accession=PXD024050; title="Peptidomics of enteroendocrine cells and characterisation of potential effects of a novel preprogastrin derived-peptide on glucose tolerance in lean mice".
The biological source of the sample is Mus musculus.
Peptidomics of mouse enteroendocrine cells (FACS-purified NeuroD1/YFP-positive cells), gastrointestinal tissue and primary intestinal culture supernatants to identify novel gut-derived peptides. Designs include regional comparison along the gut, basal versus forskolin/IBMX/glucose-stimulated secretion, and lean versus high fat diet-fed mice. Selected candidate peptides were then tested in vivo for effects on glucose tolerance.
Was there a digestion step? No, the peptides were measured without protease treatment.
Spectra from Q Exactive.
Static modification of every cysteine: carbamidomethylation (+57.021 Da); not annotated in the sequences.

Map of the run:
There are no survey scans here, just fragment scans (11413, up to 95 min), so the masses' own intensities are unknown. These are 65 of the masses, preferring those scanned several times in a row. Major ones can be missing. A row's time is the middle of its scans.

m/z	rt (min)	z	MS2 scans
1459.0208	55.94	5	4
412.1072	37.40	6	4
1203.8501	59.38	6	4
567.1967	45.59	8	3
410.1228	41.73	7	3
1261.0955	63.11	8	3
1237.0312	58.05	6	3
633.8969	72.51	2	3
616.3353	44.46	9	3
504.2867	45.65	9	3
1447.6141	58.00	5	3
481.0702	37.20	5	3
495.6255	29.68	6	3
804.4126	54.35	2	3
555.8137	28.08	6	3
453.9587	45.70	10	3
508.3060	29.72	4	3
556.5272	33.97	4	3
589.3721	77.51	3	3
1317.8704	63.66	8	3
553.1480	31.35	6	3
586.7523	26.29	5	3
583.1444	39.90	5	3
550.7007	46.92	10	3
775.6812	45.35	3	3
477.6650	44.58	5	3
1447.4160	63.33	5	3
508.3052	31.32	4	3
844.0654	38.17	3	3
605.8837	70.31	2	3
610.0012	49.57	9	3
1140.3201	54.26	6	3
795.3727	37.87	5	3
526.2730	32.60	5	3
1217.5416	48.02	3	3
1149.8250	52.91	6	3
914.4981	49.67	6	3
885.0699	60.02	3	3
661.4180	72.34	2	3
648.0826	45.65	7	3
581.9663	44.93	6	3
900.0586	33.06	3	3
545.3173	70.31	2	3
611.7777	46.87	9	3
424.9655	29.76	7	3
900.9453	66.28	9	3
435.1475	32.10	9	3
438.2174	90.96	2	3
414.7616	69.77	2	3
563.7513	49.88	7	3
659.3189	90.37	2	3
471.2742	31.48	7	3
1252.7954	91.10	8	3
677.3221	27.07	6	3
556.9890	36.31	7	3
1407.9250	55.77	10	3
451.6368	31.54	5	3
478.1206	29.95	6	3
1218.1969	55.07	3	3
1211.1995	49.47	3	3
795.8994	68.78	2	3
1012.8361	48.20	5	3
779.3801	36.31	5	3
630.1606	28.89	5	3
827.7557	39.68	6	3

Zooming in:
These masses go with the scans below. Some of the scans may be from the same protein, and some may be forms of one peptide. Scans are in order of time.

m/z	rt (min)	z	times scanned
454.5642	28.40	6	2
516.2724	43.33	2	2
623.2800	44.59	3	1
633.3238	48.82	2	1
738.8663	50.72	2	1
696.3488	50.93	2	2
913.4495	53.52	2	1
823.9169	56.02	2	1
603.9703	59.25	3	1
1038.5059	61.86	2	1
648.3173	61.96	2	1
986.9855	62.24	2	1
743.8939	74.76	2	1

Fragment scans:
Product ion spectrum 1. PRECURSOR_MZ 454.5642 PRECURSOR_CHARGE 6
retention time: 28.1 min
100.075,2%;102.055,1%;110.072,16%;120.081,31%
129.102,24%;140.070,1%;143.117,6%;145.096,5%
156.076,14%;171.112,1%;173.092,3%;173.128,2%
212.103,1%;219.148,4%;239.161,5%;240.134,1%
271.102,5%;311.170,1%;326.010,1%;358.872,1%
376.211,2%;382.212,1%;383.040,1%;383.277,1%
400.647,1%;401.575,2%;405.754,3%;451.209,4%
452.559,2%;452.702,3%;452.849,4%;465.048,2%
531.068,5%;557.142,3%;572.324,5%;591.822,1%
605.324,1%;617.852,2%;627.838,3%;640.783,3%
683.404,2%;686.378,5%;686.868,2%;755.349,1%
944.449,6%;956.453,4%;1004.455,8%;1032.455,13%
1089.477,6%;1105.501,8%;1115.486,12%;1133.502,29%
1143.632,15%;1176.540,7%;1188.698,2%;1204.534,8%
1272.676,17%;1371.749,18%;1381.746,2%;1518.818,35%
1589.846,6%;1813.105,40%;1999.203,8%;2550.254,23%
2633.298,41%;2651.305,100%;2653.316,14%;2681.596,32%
Match: ATDDRREGMTAFVEKRKANFKDH
Conf.: high, 99%
Annotation: 102.06 = imm E, 110.07 = imm H, 120.08 = imm F, 145.10 = a2, 156.08 = y1, 173.09 = b2, 271.10 = y2, 451.21 = b8++, 572.32 = y9++, 627.84 = y10-H2O++, 686.38 = y11++, 1004.46 = a9, 1032.46 = b9, 1105.50 = a10, 1115.49 = b10-H2O, 1133.50 = b10, 1143.63 = y9, 1176.54 = a11, 1204.53 = b11, 1272.68 = y10, 1371.75 = y11, 1518.82 = y12, 1589.85 = y13, 2550.25 = y21, 2633.30 = y22-H2O, 2651.31 = y22

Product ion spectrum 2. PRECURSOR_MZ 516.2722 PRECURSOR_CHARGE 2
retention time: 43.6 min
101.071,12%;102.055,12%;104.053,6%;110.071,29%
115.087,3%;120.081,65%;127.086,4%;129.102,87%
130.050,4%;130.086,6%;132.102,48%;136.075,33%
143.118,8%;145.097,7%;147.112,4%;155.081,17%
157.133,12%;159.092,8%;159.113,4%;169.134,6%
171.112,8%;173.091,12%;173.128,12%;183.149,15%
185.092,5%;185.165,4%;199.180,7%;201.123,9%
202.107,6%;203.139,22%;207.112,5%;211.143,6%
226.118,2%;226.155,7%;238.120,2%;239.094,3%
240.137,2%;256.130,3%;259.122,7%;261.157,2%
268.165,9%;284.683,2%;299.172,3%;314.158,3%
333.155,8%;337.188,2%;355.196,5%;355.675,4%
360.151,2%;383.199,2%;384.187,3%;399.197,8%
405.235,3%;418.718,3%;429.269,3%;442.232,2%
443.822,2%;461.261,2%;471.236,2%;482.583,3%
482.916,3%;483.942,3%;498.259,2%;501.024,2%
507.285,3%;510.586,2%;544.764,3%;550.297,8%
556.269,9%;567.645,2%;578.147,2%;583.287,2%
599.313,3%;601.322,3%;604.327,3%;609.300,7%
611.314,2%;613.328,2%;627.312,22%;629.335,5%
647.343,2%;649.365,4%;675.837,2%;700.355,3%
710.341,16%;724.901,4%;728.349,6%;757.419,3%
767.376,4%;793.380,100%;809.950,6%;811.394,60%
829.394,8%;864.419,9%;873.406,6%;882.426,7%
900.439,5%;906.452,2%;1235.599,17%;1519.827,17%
Match: PGLSSGGATTAL
Conf.: high, 99%
Annotation: 127.09 = a2, 132.10 = y1, 155.08 = b2, 203.14 = y2, 268.17 = b3, 337.19 = b4-H2O, 355.20 = b4, 405.24 = y4, 442.23 = b5, 556.27 = b7, 599.31 = a8, 609.30 = b8-H2O, 627.31 = b8, 710.34 = b9-H2O, 728.35 = b9, 811.39 = b10-H2O, 829.39 = b10, 882.43 = b11-H2O, 900.44 = b11

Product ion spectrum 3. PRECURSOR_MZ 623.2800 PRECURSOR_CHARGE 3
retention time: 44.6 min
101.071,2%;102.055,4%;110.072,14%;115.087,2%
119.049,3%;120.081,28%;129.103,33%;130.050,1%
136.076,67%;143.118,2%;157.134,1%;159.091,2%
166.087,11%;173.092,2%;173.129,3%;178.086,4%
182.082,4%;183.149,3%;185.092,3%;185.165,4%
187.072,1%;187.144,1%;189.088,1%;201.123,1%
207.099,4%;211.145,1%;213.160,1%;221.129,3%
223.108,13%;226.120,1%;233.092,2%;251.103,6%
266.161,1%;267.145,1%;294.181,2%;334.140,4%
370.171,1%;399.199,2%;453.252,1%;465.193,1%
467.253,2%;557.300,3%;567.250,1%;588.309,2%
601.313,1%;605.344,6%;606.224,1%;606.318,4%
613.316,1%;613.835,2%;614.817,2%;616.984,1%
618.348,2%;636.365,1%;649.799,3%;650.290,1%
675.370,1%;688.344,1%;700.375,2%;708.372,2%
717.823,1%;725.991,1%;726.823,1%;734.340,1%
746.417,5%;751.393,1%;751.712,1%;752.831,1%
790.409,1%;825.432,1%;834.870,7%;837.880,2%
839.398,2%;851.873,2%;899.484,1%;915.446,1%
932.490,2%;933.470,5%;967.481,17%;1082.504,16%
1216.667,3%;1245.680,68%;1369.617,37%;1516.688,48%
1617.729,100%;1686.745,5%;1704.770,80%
Match: YSTFATDDRREGMTAF
Conf.: high, 98%
Annotation: 102.06 = imm E, 120.08 = imm F, 136.08 = imm Y, 166.09 = y1, 173.09 = internal AT, 187.07 = internal EG, 189.09 = internal ST, 223.11 = a2, 233.09 = b2-H2O, 251.10 = b2, 334.14 = b3-H2O, 649.80 = y11++, 851.87 = b15++, 967.48 = y8, 1082.50 = y9, 1369.62 = y12, 1516.69 = y13, 1617.73 = y14, 1686.75 = y15-H2O, 1704.77 = y15

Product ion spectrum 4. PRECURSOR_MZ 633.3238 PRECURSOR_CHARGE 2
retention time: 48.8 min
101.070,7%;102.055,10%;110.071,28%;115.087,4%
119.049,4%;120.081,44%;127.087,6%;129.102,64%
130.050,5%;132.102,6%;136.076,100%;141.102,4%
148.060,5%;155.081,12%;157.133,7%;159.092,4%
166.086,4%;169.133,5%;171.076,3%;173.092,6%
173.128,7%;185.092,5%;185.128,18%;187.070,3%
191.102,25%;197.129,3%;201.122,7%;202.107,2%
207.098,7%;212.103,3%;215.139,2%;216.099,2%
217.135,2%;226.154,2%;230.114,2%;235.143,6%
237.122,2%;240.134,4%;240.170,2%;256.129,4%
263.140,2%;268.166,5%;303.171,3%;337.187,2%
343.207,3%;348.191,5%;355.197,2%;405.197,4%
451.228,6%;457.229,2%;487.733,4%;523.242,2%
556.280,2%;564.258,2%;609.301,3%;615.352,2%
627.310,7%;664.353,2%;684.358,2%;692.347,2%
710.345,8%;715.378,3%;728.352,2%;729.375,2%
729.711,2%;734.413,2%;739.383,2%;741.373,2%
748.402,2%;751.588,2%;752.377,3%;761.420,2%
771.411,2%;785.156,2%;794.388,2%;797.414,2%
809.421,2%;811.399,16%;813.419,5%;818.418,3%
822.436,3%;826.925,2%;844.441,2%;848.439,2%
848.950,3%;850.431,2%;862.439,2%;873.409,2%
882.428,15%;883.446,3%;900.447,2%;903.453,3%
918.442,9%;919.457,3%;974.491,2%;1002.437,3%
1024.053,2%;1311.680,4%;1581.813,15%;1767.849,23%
Match: LAYPGLSSGGATTA
Conf.: high, 99%
Annotation: 136.08 = imm Y, 157.13 = a2, 173.09 = y2-H2O, 185.13 = b2, 191.10 = y2, 212.10 = internal GAT-H2O, 230.11 = internal GAT, 268.17 = internal PGL, 348.19 = b3, 355.20 = internal PGLS, 564.26 = y7, 615.35 = b6, 771.41 = b8-H2O, 900.45 = y11-H2O, 903.45 = b10, 918.44 = y11, 974.49 = b11

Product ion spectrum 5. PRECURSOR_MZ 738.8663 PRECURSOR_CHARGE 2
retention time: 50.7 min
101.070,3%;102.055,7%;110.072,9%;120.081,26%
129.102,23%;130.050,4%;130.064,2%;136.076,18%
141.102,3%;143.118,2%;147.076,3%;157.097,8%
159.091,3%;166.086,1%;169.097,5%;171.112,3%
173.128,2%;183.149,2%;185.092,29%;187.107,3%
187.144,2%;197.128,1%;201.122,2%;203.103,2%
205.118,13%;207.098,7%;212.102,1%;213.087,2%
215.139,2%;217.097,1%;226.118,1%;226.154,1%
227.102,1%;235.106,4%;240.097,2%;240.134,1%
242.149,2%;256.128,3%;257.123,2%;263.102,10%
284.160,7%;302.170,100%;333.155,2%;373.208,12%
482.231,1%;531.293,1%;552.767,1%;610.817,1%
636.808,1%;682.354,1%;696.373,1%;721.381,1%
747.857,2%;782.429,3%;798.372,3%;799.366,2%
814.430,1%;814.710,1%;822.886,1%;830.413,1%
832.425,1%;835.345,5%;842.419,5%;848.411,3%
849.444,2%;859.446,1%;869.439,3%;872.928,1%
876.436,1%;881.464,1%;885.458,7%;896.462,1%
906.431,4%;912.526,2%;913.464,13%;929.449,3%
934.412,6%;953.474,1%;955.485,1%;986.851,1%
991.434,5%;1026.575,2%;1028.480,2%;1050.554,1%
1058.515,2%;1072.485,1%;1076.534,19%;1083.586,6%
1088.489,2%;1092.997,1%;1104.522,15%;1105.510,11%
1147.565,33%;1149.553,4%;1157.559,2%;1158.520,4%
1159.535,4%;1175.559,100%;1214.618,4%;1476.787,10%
Match: FDMGNNRVGLAPSV
Conf.: high, 99%
Annotation: 120.08 = imm F, 129.10 = internal VG-CO, 141.10 = internal AP-CO, 143.12 = internal GL-CO, 157.10 = internal VG, 169.10 = internal AP, 171.11 = internal GL, 185.09 = internal PS, 187.11 = y2-H2O, 205.12 = y2, 235.11 = a2, 242.15 = internal GLA, 256.13 = internal APS, 263.10 = b2, 284.16 = y3-H2O, 302.17 = y3, 373.21 = y4, 552.77 = b10++, 636.81 = b12++, 835.35 = b7, 912.53 = y9, 934.41 = b8, 991.43 = b9, 1026.58 = y10, 1076.53 = a10, 1083.59 = y11, 1104.52 = b10, 1147.57 = a11, 1157.56 = b11-H2O, 1158.52 = b11-NH3, 1175.56 = b11, 1214.62 = y12

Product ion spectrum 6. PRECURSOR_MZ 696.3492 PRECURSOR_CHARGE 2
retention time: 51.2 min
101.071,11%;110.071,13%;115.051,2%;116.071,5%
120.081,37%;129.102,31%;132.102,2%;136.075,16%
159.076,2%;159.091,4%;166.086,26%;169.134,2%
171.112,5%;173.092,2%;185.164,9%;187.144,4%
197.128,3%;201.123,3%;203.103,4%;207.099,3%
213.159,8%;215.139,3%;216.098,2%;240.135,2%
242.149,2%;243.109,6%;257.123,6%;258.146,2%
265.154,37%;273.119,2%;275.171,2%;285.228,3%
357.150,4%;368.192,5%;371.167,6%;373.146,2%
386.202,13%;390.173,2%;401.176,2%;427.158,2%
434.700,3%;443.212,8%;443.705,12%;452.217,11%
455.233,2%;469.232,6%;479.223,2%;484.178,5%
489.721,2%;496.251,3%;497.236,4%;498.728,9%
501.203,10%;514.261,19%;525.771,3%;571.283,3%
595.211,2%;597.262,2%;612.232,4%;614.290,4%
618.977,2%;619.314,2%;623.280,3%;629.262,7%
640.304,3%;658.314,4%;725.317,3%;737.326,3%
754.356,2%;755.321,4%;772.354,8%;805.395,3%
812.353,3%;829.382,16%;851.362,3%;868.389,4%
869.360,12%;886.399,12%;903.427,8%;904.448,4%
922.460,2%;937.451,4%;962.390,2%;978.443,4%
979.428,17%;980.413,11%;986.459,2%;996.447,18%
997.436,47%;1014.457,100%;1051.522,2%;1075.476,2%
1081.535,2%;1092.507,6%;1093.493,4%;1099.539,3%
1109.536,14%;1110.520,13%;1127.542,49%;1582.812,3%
Match: LGSQQGSNGGQIVF
Conf.: high, 99%
Annotation: 101.07 = imm Q, 115.05 = internal GG, 120.08 = imm F, 166.09 = y1, 171.11 = b2, 185.16 = internal IV-CO, 213.16 = internal IV, 216.10 = internal SQ, 240.14 = b3-H2O, 242.15 = internal QI, 243.11 = internal GGQ, 257.12 = internal QQ, 258.15 = b3, 265.15 = y2, 273.12 = internal GSQ, 357.15 = internal NGGQ, 368.19 = b4-H2O, 386.20 = b4, 401.18 = internal GSQQ, 496.25 = b5-H2O, 497.24 = b5-NH3, 514.26 = b5, 571.28 = b6, 640.30 = b7-H2O, 658.31 = b7, 772.35 = b8, 812.35 = b9-NH3, 829.38 = b9, 868.39 = b10-H2O, 886.40 = b10, 986.46 = a11, 996.45 = b11-H2O, 997.44 = b11-NH3, 1014.46 = b11, 1109.54 = b12-H2O, 1110.52 = b12-NH3, 1127.54 = b12

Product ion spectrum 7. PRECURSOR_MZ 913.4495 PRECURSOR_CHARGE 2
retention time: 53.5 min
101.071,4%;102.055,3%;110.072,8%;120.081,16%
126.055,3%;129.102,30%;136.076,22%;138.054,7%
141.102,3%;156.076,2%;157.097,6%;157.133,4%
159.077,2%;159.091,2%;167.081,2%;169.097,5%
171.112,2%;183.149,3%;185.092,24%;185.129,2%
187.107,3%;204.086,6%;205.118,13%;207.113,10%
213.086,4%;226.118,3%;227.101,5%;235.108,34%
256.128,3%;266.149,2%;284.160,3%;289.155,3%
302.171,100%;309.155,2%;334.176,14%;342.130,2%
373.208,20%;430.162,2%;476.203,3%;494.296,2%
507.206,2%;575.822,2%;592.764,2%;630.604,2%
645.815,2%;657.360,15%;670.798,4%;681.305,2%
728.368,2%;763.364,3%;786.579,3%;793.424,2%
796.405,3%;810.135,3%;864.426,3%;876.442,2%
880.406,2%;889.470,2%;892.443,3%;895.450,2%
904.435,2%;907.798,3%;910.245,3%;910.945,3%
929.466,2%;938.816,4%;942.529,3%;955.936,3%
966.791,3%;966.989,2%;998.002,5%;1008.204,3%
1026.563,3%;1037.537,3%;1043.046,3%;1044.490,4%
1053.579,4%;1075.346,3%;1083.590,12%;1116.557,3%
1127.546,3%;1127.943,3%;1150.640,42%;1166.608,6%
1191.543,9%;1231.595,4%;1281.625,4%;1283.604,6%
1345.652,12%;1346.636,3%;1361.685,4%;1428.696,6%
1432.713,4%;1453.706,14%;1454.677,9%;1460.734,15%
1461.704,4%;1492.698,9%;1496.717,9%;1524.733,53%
Compared with scan 5, this peptide measures about 349.17 Da heavier. The peaks in common include that scan's y2, y3, y4, y10 and y11. Moved by the same mass: that scan's b8 to 1283.60 (b11 here), b10 to 1453.71 (b13 here), b11 to 1524.73 (b14 here).
Match: YAVFDM(ox)GNNRVGLAPSV
Conf.: high, 99%
Annotation: 120.08 = imm F, 129.10 = internal VG-CO, 136.08 = imm Y, 141.10 = internal AP-CO, 157.10 = internal VG, 157.13 = internal LA-CO, 167.08 = internal PS-H2O, 169.10 = internal AP, 171.11 = internal AV, 185.09 = internal PS, 185.13 = internal LA, 187.11 = y2-H2O, 205.12 = y2, 207.11 = a2, 235.11 = b2, 256.13 = internal APS, 284.16 = y3-H2O, 302.17 = y3, 334.18 = b3, 373.21 = y4, 592.76 = b10++, 670.80 = b12++, 796.41 = y15++, 904.44 = prec-H2O++, 1026.56 = y10, 1083.59 = y11, 1283.60 = b11, 1345.65 = y13, 1453.71 = b13, 1460.73 = b14-CH4SO, 1492.70 = y14, 1524.73 = b14

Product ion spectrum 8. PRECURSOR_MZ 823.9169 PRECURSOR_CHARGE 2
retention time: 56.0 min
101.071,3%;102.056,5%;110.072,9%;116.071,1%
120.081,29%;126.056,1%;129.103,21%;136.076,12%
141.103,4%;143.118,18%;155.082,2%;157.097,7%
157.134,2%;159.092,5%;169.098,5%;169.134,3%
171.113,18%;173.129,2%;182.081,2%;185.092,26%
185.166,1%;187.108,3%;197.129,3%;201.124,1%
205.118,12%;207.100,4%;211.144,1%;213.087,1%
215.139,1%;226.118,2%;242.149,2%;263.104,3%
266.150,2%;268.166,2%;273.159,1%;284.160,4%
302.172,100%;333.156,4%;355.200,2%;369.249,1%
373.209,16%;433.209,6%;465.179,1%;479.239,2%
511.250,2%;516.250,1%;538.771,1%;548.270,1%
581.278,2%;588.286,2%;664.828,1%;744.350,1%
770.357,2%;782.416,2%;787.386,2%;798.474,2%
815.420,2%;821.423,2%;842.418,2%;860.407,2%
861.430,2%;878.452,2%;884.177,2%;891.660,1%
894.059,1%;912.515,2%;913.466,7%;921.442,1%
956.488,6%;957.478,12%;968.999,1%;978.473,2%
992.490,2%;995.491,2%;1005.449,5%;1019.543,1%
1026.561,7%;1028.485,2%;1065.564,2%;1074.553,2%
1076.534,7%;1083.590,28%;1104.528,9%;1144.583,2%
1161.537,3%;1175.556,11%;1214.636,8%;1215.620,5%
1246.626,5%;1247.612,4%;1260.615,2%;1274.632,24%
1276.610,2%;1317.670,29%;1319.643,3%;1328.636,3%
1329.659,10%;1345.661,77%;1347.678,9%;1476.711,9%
Against scan 5, this peptide measures about 170.10 Da heavier. The peaks in common include that scan's y2, y3, y4, y9, y10, y11 and y12. Moved by the same mass: that scan's b2 to 433.21 (b4 here), b7 to 1005.45 (b9 here), b8 to 1104.53 (b10 here), b9 to 1161.54 (b11 here), b10 to 1274.63 (b12 here).
Match: AVFDMGNNRVGLAPSV
Conf.: high, 99%
Annotation: 120.08 = imm F, 129.10 = internal VG-CO, 141.10 = internal AP-CO, 143.12 = a2, 157.10 = internal VG, 169.10 = internal AP, 171.11 = b2, 185.09 = internal PS, 187.11 = y2-H2O, 205.12 = y2, 242.15 = internal GLA, 263.10 = internal FD, 284.16 = y3-H2O, 302.17 = y3, 355.20 = y4-H2O, 373.21 = y4, 433.21 = b4, 581.28 = b11++, 664.83 = b13-NH3++, 798.47 = y8, 815.42 = prec-NH3++, 912.52 = y9, 1005.45 = b9, 1026.56 = y10, 1065.56 = y11-H2O, 1076.53 = a10, 1083.59 = y11, 1104.53 = b10, 1161.54 = b11, 1214.64 = y12, 1274.63 = b12, 1317.67 = a13, 1328.64 = b13-NH3, 1329.66 = y13, 1345.66 = b13, 1476.71 = y14

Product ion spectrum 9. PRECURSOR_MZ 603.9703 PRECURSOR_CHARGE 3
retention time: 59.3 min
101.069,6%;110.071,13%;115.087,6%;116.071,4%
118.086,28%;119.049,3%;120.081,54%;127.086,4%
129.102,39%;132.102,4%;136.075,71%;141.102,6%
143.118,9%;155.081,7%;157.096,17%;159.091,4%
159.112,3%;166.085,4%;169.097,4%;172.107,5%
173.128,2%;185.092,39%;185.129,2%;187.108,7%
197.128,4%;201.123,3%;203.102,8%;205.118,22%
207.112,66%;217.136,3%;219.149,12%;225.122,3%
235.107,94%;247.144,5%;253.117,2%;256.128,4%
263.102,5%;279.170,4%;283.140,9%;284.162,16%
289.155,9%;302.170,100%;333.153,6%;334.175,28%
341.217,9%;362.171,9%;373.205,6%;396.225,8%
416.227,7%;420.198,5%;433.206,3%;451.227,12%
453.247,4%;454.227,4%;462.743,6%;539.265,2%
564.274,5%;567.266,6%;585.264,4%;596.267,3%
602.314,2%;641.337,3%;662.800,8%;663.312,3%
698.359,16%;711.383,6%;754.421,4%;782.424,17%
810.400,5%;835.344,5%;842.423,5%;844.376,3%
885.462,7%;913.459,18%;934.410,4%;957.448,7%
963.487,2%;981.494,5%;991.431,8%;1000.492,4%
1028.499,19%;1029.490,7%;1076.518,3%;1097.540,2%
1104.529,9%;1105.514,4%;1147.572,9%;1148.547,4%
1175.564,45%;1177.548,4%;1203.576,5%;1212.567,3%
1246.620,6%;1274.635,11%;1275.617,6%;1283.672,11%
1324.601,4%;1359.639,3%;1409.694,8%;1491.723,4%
Against scan 7, this peptide measures about 16.00 Da lighter. Shared peaks include scan 7's b2, b3, y2, y3 and y4. Moved by the same mass, divided by the ion's charge: scan 7's b12++ to 662.80.
Match: YAVFDMGNNRVGLAPSV
Conf.: high, 99%
Annotation: 118.09 = y1, 120.08 = imm F, 129.10 = internal VG-CO, 136.08 = imm Y, 141.10 = internal AP-CO, 157.10 = internal VG, 169.10 = internal AP, 185.09 = internal PS, 185.13 = internal LA, 187.11 = y2-H2O, 205.12 = y2, 207.11 = a2, 219.15 = internal VF-CO, 235.11 = b2, 247.14 = internal VF, 256.13 = internal APS, 263.10 = internal FD, 284.16 = y3-H2O, 302.17 = y3, 334.18 = b3, 341.22 = internal VGLA, 362.17 = internal VFD, 373.21 = y4, 433.21 = internal AVFD, 596.27 = b5, 662.80 = b12++, 1324.60 = b12, 1491.72 = b14-NH3

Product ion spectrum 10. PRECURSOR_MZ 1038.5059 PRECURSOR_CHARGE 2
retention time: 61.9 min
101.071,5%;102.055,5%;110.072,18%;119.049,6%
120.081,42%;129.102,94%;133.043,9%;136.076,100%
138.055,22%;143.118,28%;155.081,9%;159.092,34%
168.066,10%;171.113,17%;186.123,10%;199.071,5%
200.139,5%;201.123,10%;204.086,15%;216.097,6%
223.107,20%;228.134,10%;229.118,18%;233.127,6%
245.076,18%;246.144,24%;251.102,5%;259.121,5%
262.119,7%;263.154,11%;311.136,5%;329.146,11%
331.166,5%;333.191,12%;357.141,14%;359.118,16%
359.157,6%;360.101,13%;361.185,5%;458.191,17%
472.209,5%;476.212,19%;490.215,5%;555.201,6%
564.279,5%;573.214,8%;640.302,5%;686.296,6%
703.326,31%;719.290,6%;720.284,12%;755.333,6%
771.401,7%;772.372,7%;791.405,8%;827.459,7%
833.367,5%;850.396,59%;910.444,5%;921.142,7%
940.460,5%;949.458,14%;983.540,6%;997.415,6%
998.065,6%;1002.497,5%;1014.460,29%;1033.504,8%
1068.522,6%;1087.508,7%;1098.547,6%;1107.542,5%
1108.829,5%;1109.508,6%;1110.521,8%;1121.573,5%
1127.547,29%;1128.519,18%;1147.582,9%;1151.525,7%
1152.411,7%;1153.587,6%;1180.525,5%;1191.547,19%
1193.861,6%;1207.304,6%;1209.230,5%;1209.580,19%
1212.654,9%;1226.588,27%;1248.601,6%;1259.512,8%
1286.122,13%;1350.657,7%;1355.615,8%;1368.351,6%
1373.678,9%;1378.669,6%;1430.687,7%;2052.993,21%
Against scan 6, this peptide measures about 684.31 Da heavier. The peaks in common include scan 6's b2, b11 and b12. Shifted by that mass: that scan's y1 to 850.40 (y8 here), y2 to 949.46 (y9 here).
Match: LGSQQGSNGGQIVFGGVDENL
Conf.: fairly high, 90%
Annotation: 101.07 = imm Q, 102.06 = imm E, 120.08 = imm F, 143.12 = a2, 171.11 = b2, 228.13 = y2-H2O, 229.12 = y2-NH3, 246.14 = y2, 262.12 = internal FGG, 329.15 = internal GGVD, 359.12 = internal DEN, 361.19 = internal VFGG, 458.19 = internal VDEN, 472.21 = y4-H2O, 490.22 = y4, 640.30 = b7-H2O, 686.30 = y7-NH3, 703.33 = y7, 755.33 = b8-NH3, 833.37 = y8-NH3, 850.40 = y8, 949.46 = y9, 1014.46 = b11, 1110.52 = b12-NH3, 1127.55 = b12, 1209.58 = b13-NH3, 1373.68 = b14, 1430.69 = b15

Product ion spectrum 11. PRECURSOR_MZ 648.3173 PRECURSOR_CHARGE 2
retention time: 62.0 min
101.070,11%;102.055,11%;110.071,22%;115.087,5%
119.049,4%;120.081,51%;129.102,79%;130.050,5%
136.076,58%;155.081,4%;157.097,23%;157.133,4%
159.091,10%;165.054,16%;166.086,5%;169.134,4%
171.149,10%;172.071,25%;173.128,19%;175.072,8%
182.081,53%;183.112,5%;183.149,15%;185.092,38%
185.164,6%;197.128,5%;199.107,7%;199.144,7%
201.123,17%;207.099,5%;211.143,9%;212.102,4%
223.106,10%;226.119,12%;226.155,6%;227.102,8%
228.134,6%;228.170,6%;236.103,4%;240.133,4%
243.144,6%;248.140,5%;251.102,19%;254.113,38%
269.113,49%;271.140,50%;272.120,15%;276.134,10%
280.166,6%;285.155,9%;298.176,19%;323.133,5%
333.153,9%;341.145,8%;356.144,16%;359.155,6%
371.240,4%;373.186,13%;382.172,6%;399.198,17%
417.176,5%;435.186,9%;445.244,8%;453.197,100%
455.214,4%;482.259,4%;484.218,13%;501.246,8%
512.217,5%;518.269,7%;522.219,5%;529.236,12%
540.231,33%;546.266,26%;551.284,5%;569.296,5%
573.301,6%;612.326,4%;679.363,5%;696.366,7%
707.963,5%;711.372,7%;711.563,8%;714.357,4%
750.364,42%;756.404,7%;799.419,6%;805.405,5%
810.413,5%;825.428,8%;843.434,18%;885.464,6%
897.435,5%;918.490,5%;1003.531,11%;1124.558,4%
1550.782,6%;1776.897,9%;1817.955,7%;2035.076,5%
Match: NGVQFPLSPSSY
Conf.: high, 99%
Annotation: 101.07 = imm Q, 120.08 = imm F, 129.10 = internal GV-CO, 136.08 = imm Y, 157.10 = internal GV, 172.07 = b2, 173.13 = internal LS-CO, 175.07 = internal SS, 182.08 = y1, 183.11 = internal LS-H2O, 183.15 = internal PL-CO, 185.09 = internal SP, 201.12 = internal LS, 211.14 = internal PL, 228.13 = internal VQ, 243.14 = a3, 248.14 = internal QF-CO, 251.10 = y2-H2O, 254.11 = b3-NH3, 269.11 = y2, 271.14 = b3, 276.13 = internal QF, 280.17 = internal PLS-H2O, 285.16 = internal GVQ, 298.18 = internal PLS, 356.14 = y3, 359.16 = internal SPSS, 373.19 = internal QFP, 382.17 = b4-NH3, 399.20 = b4, 435.19 = y4-H2O, 445.24 = internal FPLS, 453.20 = y4, 482.26 = internal PLSPS, 518.27 = a5, 522.22 = y5-H2O, 529.24 = b5-NH3, 540.23 = y5, 546.27 = b5, 569.30 = internal PLSPSS, 750.36 = y7, 756.40 = b7, 825.43 = b8-H2O, 843.43 = b8, 897.44 = y8, 1124.56 = y10

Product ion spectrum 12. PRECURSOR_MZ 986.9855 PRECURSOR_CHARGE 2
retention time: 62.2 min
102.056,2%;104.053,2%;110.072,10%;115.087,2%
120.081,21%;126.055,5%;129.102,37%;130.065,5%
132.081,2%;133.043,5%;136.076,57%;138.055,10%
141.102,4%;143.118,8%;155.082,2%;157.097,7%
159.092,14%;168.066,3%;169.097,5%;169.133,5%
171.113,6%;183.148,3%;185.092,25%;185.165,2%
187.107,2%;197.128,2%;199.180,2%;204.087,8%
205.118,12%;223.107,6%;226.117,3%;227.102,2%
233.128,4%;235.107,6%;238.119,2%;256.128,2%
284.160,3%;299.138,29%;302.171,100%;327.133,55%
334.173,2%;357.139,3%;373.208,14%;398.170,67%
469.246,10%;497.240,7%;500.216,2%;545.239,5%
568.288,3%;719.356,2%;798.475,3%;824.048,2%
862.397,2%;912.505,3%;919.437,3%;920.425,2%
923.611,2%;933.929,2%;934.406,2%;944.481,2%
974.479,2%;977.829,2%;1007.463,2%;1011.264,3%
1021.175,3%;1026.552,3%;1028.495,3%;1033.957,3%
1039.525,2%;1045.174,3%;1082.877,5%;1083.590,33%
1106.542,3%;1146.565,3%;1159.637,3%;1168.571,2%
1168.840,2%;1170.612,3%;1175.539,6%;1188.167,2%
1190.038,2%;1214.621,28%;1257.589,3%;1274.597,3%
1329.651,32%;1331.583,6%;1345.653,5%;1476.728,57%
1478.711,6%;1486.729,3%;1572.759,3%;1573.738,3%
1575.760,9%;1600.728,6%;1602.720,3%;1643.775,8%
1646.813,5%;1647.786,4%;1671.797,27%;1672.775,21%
Compared with scan 9, the neutral mass is about 163.07 Da heavier. Shared peaks include scan 9's y2, y3 and y4. Shifted by that mass: scan 9's b2 to 398.17 (b3 here), b3 to 497.24 (b4 here).
Match: YYAVFDMGNNRVGLAPSV
Conf.: high, 99%
Annotation: 104.05 = imm M, 120.08 = imm F, 129.10 = internal VG-CO, 136.08 = imm Y, 141.10 = internal AP-CO, 143.12 = internal AV-CO, 157.10 = internal VG, 169.10 = internal AP, 171.11 = internal AV, 185.09 = internal PS, 187.11 = y2-H2O, 205.12 = y2, 235.11 = internal YA, 238.12 = internal APS-H2O, 256.13 = internal APS, 284.16 = y3-H2O, 299.14 = a2, 302.17 = y3, 327.13 = b2, 334.17 = internal YAV, 373.21 = y4, 398.17 = b3, 469.25 = a4, 497.24 = b4, 798.48 = y8, 919.44 = b17-H2O++, 1026.55 = y10, 1083.59 = y11, 1214.62 = y12, 1329.65 = y13, 1331.58 = b11, 1476.73 = y14, 1646.81 = y16, 1671.80 = b15

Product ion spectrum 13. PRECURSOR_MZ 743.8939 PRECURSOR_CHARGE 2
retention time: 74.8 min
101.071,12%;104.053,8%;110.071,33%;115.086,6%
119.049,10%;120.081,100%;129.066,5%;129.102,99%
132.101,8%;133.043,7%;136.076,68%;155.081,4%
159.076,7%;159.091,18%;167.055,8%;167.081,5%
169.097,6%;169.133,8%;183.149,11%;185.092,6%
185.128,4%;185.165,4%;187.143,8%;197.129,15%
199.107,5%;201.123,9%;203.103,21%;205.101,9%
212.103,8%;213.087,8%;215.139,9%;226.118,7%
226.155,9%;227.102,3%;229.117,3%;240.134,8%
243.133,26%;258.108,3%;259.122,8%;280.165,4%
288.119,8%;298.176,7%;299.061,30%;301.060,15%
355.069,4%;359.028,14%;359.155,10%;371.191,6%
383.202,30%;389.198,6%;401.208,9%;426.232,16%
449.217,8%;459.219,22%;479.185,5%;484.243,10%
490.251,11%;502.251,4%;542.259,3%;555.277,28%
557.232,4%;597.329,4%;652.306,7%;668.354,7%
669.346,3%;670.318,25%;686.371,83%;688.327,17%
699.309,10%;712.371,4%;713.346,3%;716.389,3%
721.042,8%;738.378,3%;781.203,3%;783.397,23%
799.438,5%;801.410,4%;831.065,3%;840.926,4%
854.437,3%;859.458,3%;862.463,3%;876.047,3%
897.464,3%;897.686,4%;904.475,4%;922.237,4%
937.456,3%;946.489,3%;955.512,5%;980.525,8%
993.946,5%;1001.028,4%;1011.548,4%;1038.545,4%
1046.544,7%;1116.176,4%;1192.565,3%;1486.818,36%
Match: TGELTWIPVTQEL
Conf.: high, 99%
Annotation: 101.07 = imm Q, 132.10 = y1, 159.08 = b2, 159.09 = imm W, 243.13 = y2-H2O, 280.17 = internal PVT-H2O, 288.12 = b3, 298.18 = internal PVT, 359.16 = internal TQE, 371.19 = y3-H2O, 389.20 = y3, 401.21 = b4, 426.23 = internal PVTQ, 484.24 = b5-H2O, 490.25 = y4, 502.25 = b5, 555.28 = internal PVTQE, 668.35 = y6-H2O, 669.35 = y6-NH3, 670.32 = b6-H2O, 686.37 = y6, 688.33 = b6, 783.40 = b7-H2O, 801.41 = b7

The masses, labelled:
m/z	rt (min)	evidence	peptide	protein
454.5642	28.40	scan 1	ATDDRREGMTAFVEKRKANFKDH	Echs1
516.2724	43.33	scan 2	PGLSSGGATTAL	Pgc
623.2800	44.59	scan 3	YSTFATDDRREGMTAF	Echs1
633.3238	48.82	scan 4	LAYPGLSSGGATTA	Pgc
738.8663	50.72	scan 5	FDMGNNRVGLAPSV	Pgc
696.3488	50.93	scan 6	LGSQQGSNGGQIVF	Pgc
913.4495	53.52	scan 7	YAVFDM(ox)GNNRVGLAPSV	Pgc
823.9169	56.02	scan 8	AVFDMGNNRVGLAPSV	Pgc
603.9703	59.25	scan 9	YAVFDMGNNRVGLAPSV	Pgc
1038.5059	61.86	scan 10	LGSQQGSNGGQIVFGGVDENL	Pgc
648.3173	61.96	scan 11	NGVQFPLSPSSY	Pgc
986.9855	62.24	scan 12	YYAVFDMGNNRVGLAPSV	Pgc
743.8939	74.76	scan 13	TGELTWIPVTQEL	Pgc

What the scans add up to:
- Scans 1 and 3: 2 peptides of Enoyl-CoA hydratase, mitochondrial (Echs1, Q8BH95). These scans cover residues 264-290 of its 290 residues.
- Scans 2, 4, 5, 6, 7, 8, 9, 10, 11, 12 and 13: 10 peptides of Gastricsin (Pgc, Q9D7R7). These scans cover residues 185-199, 217-237, 239-251, 328-339 and 375-392 of its 392 residues.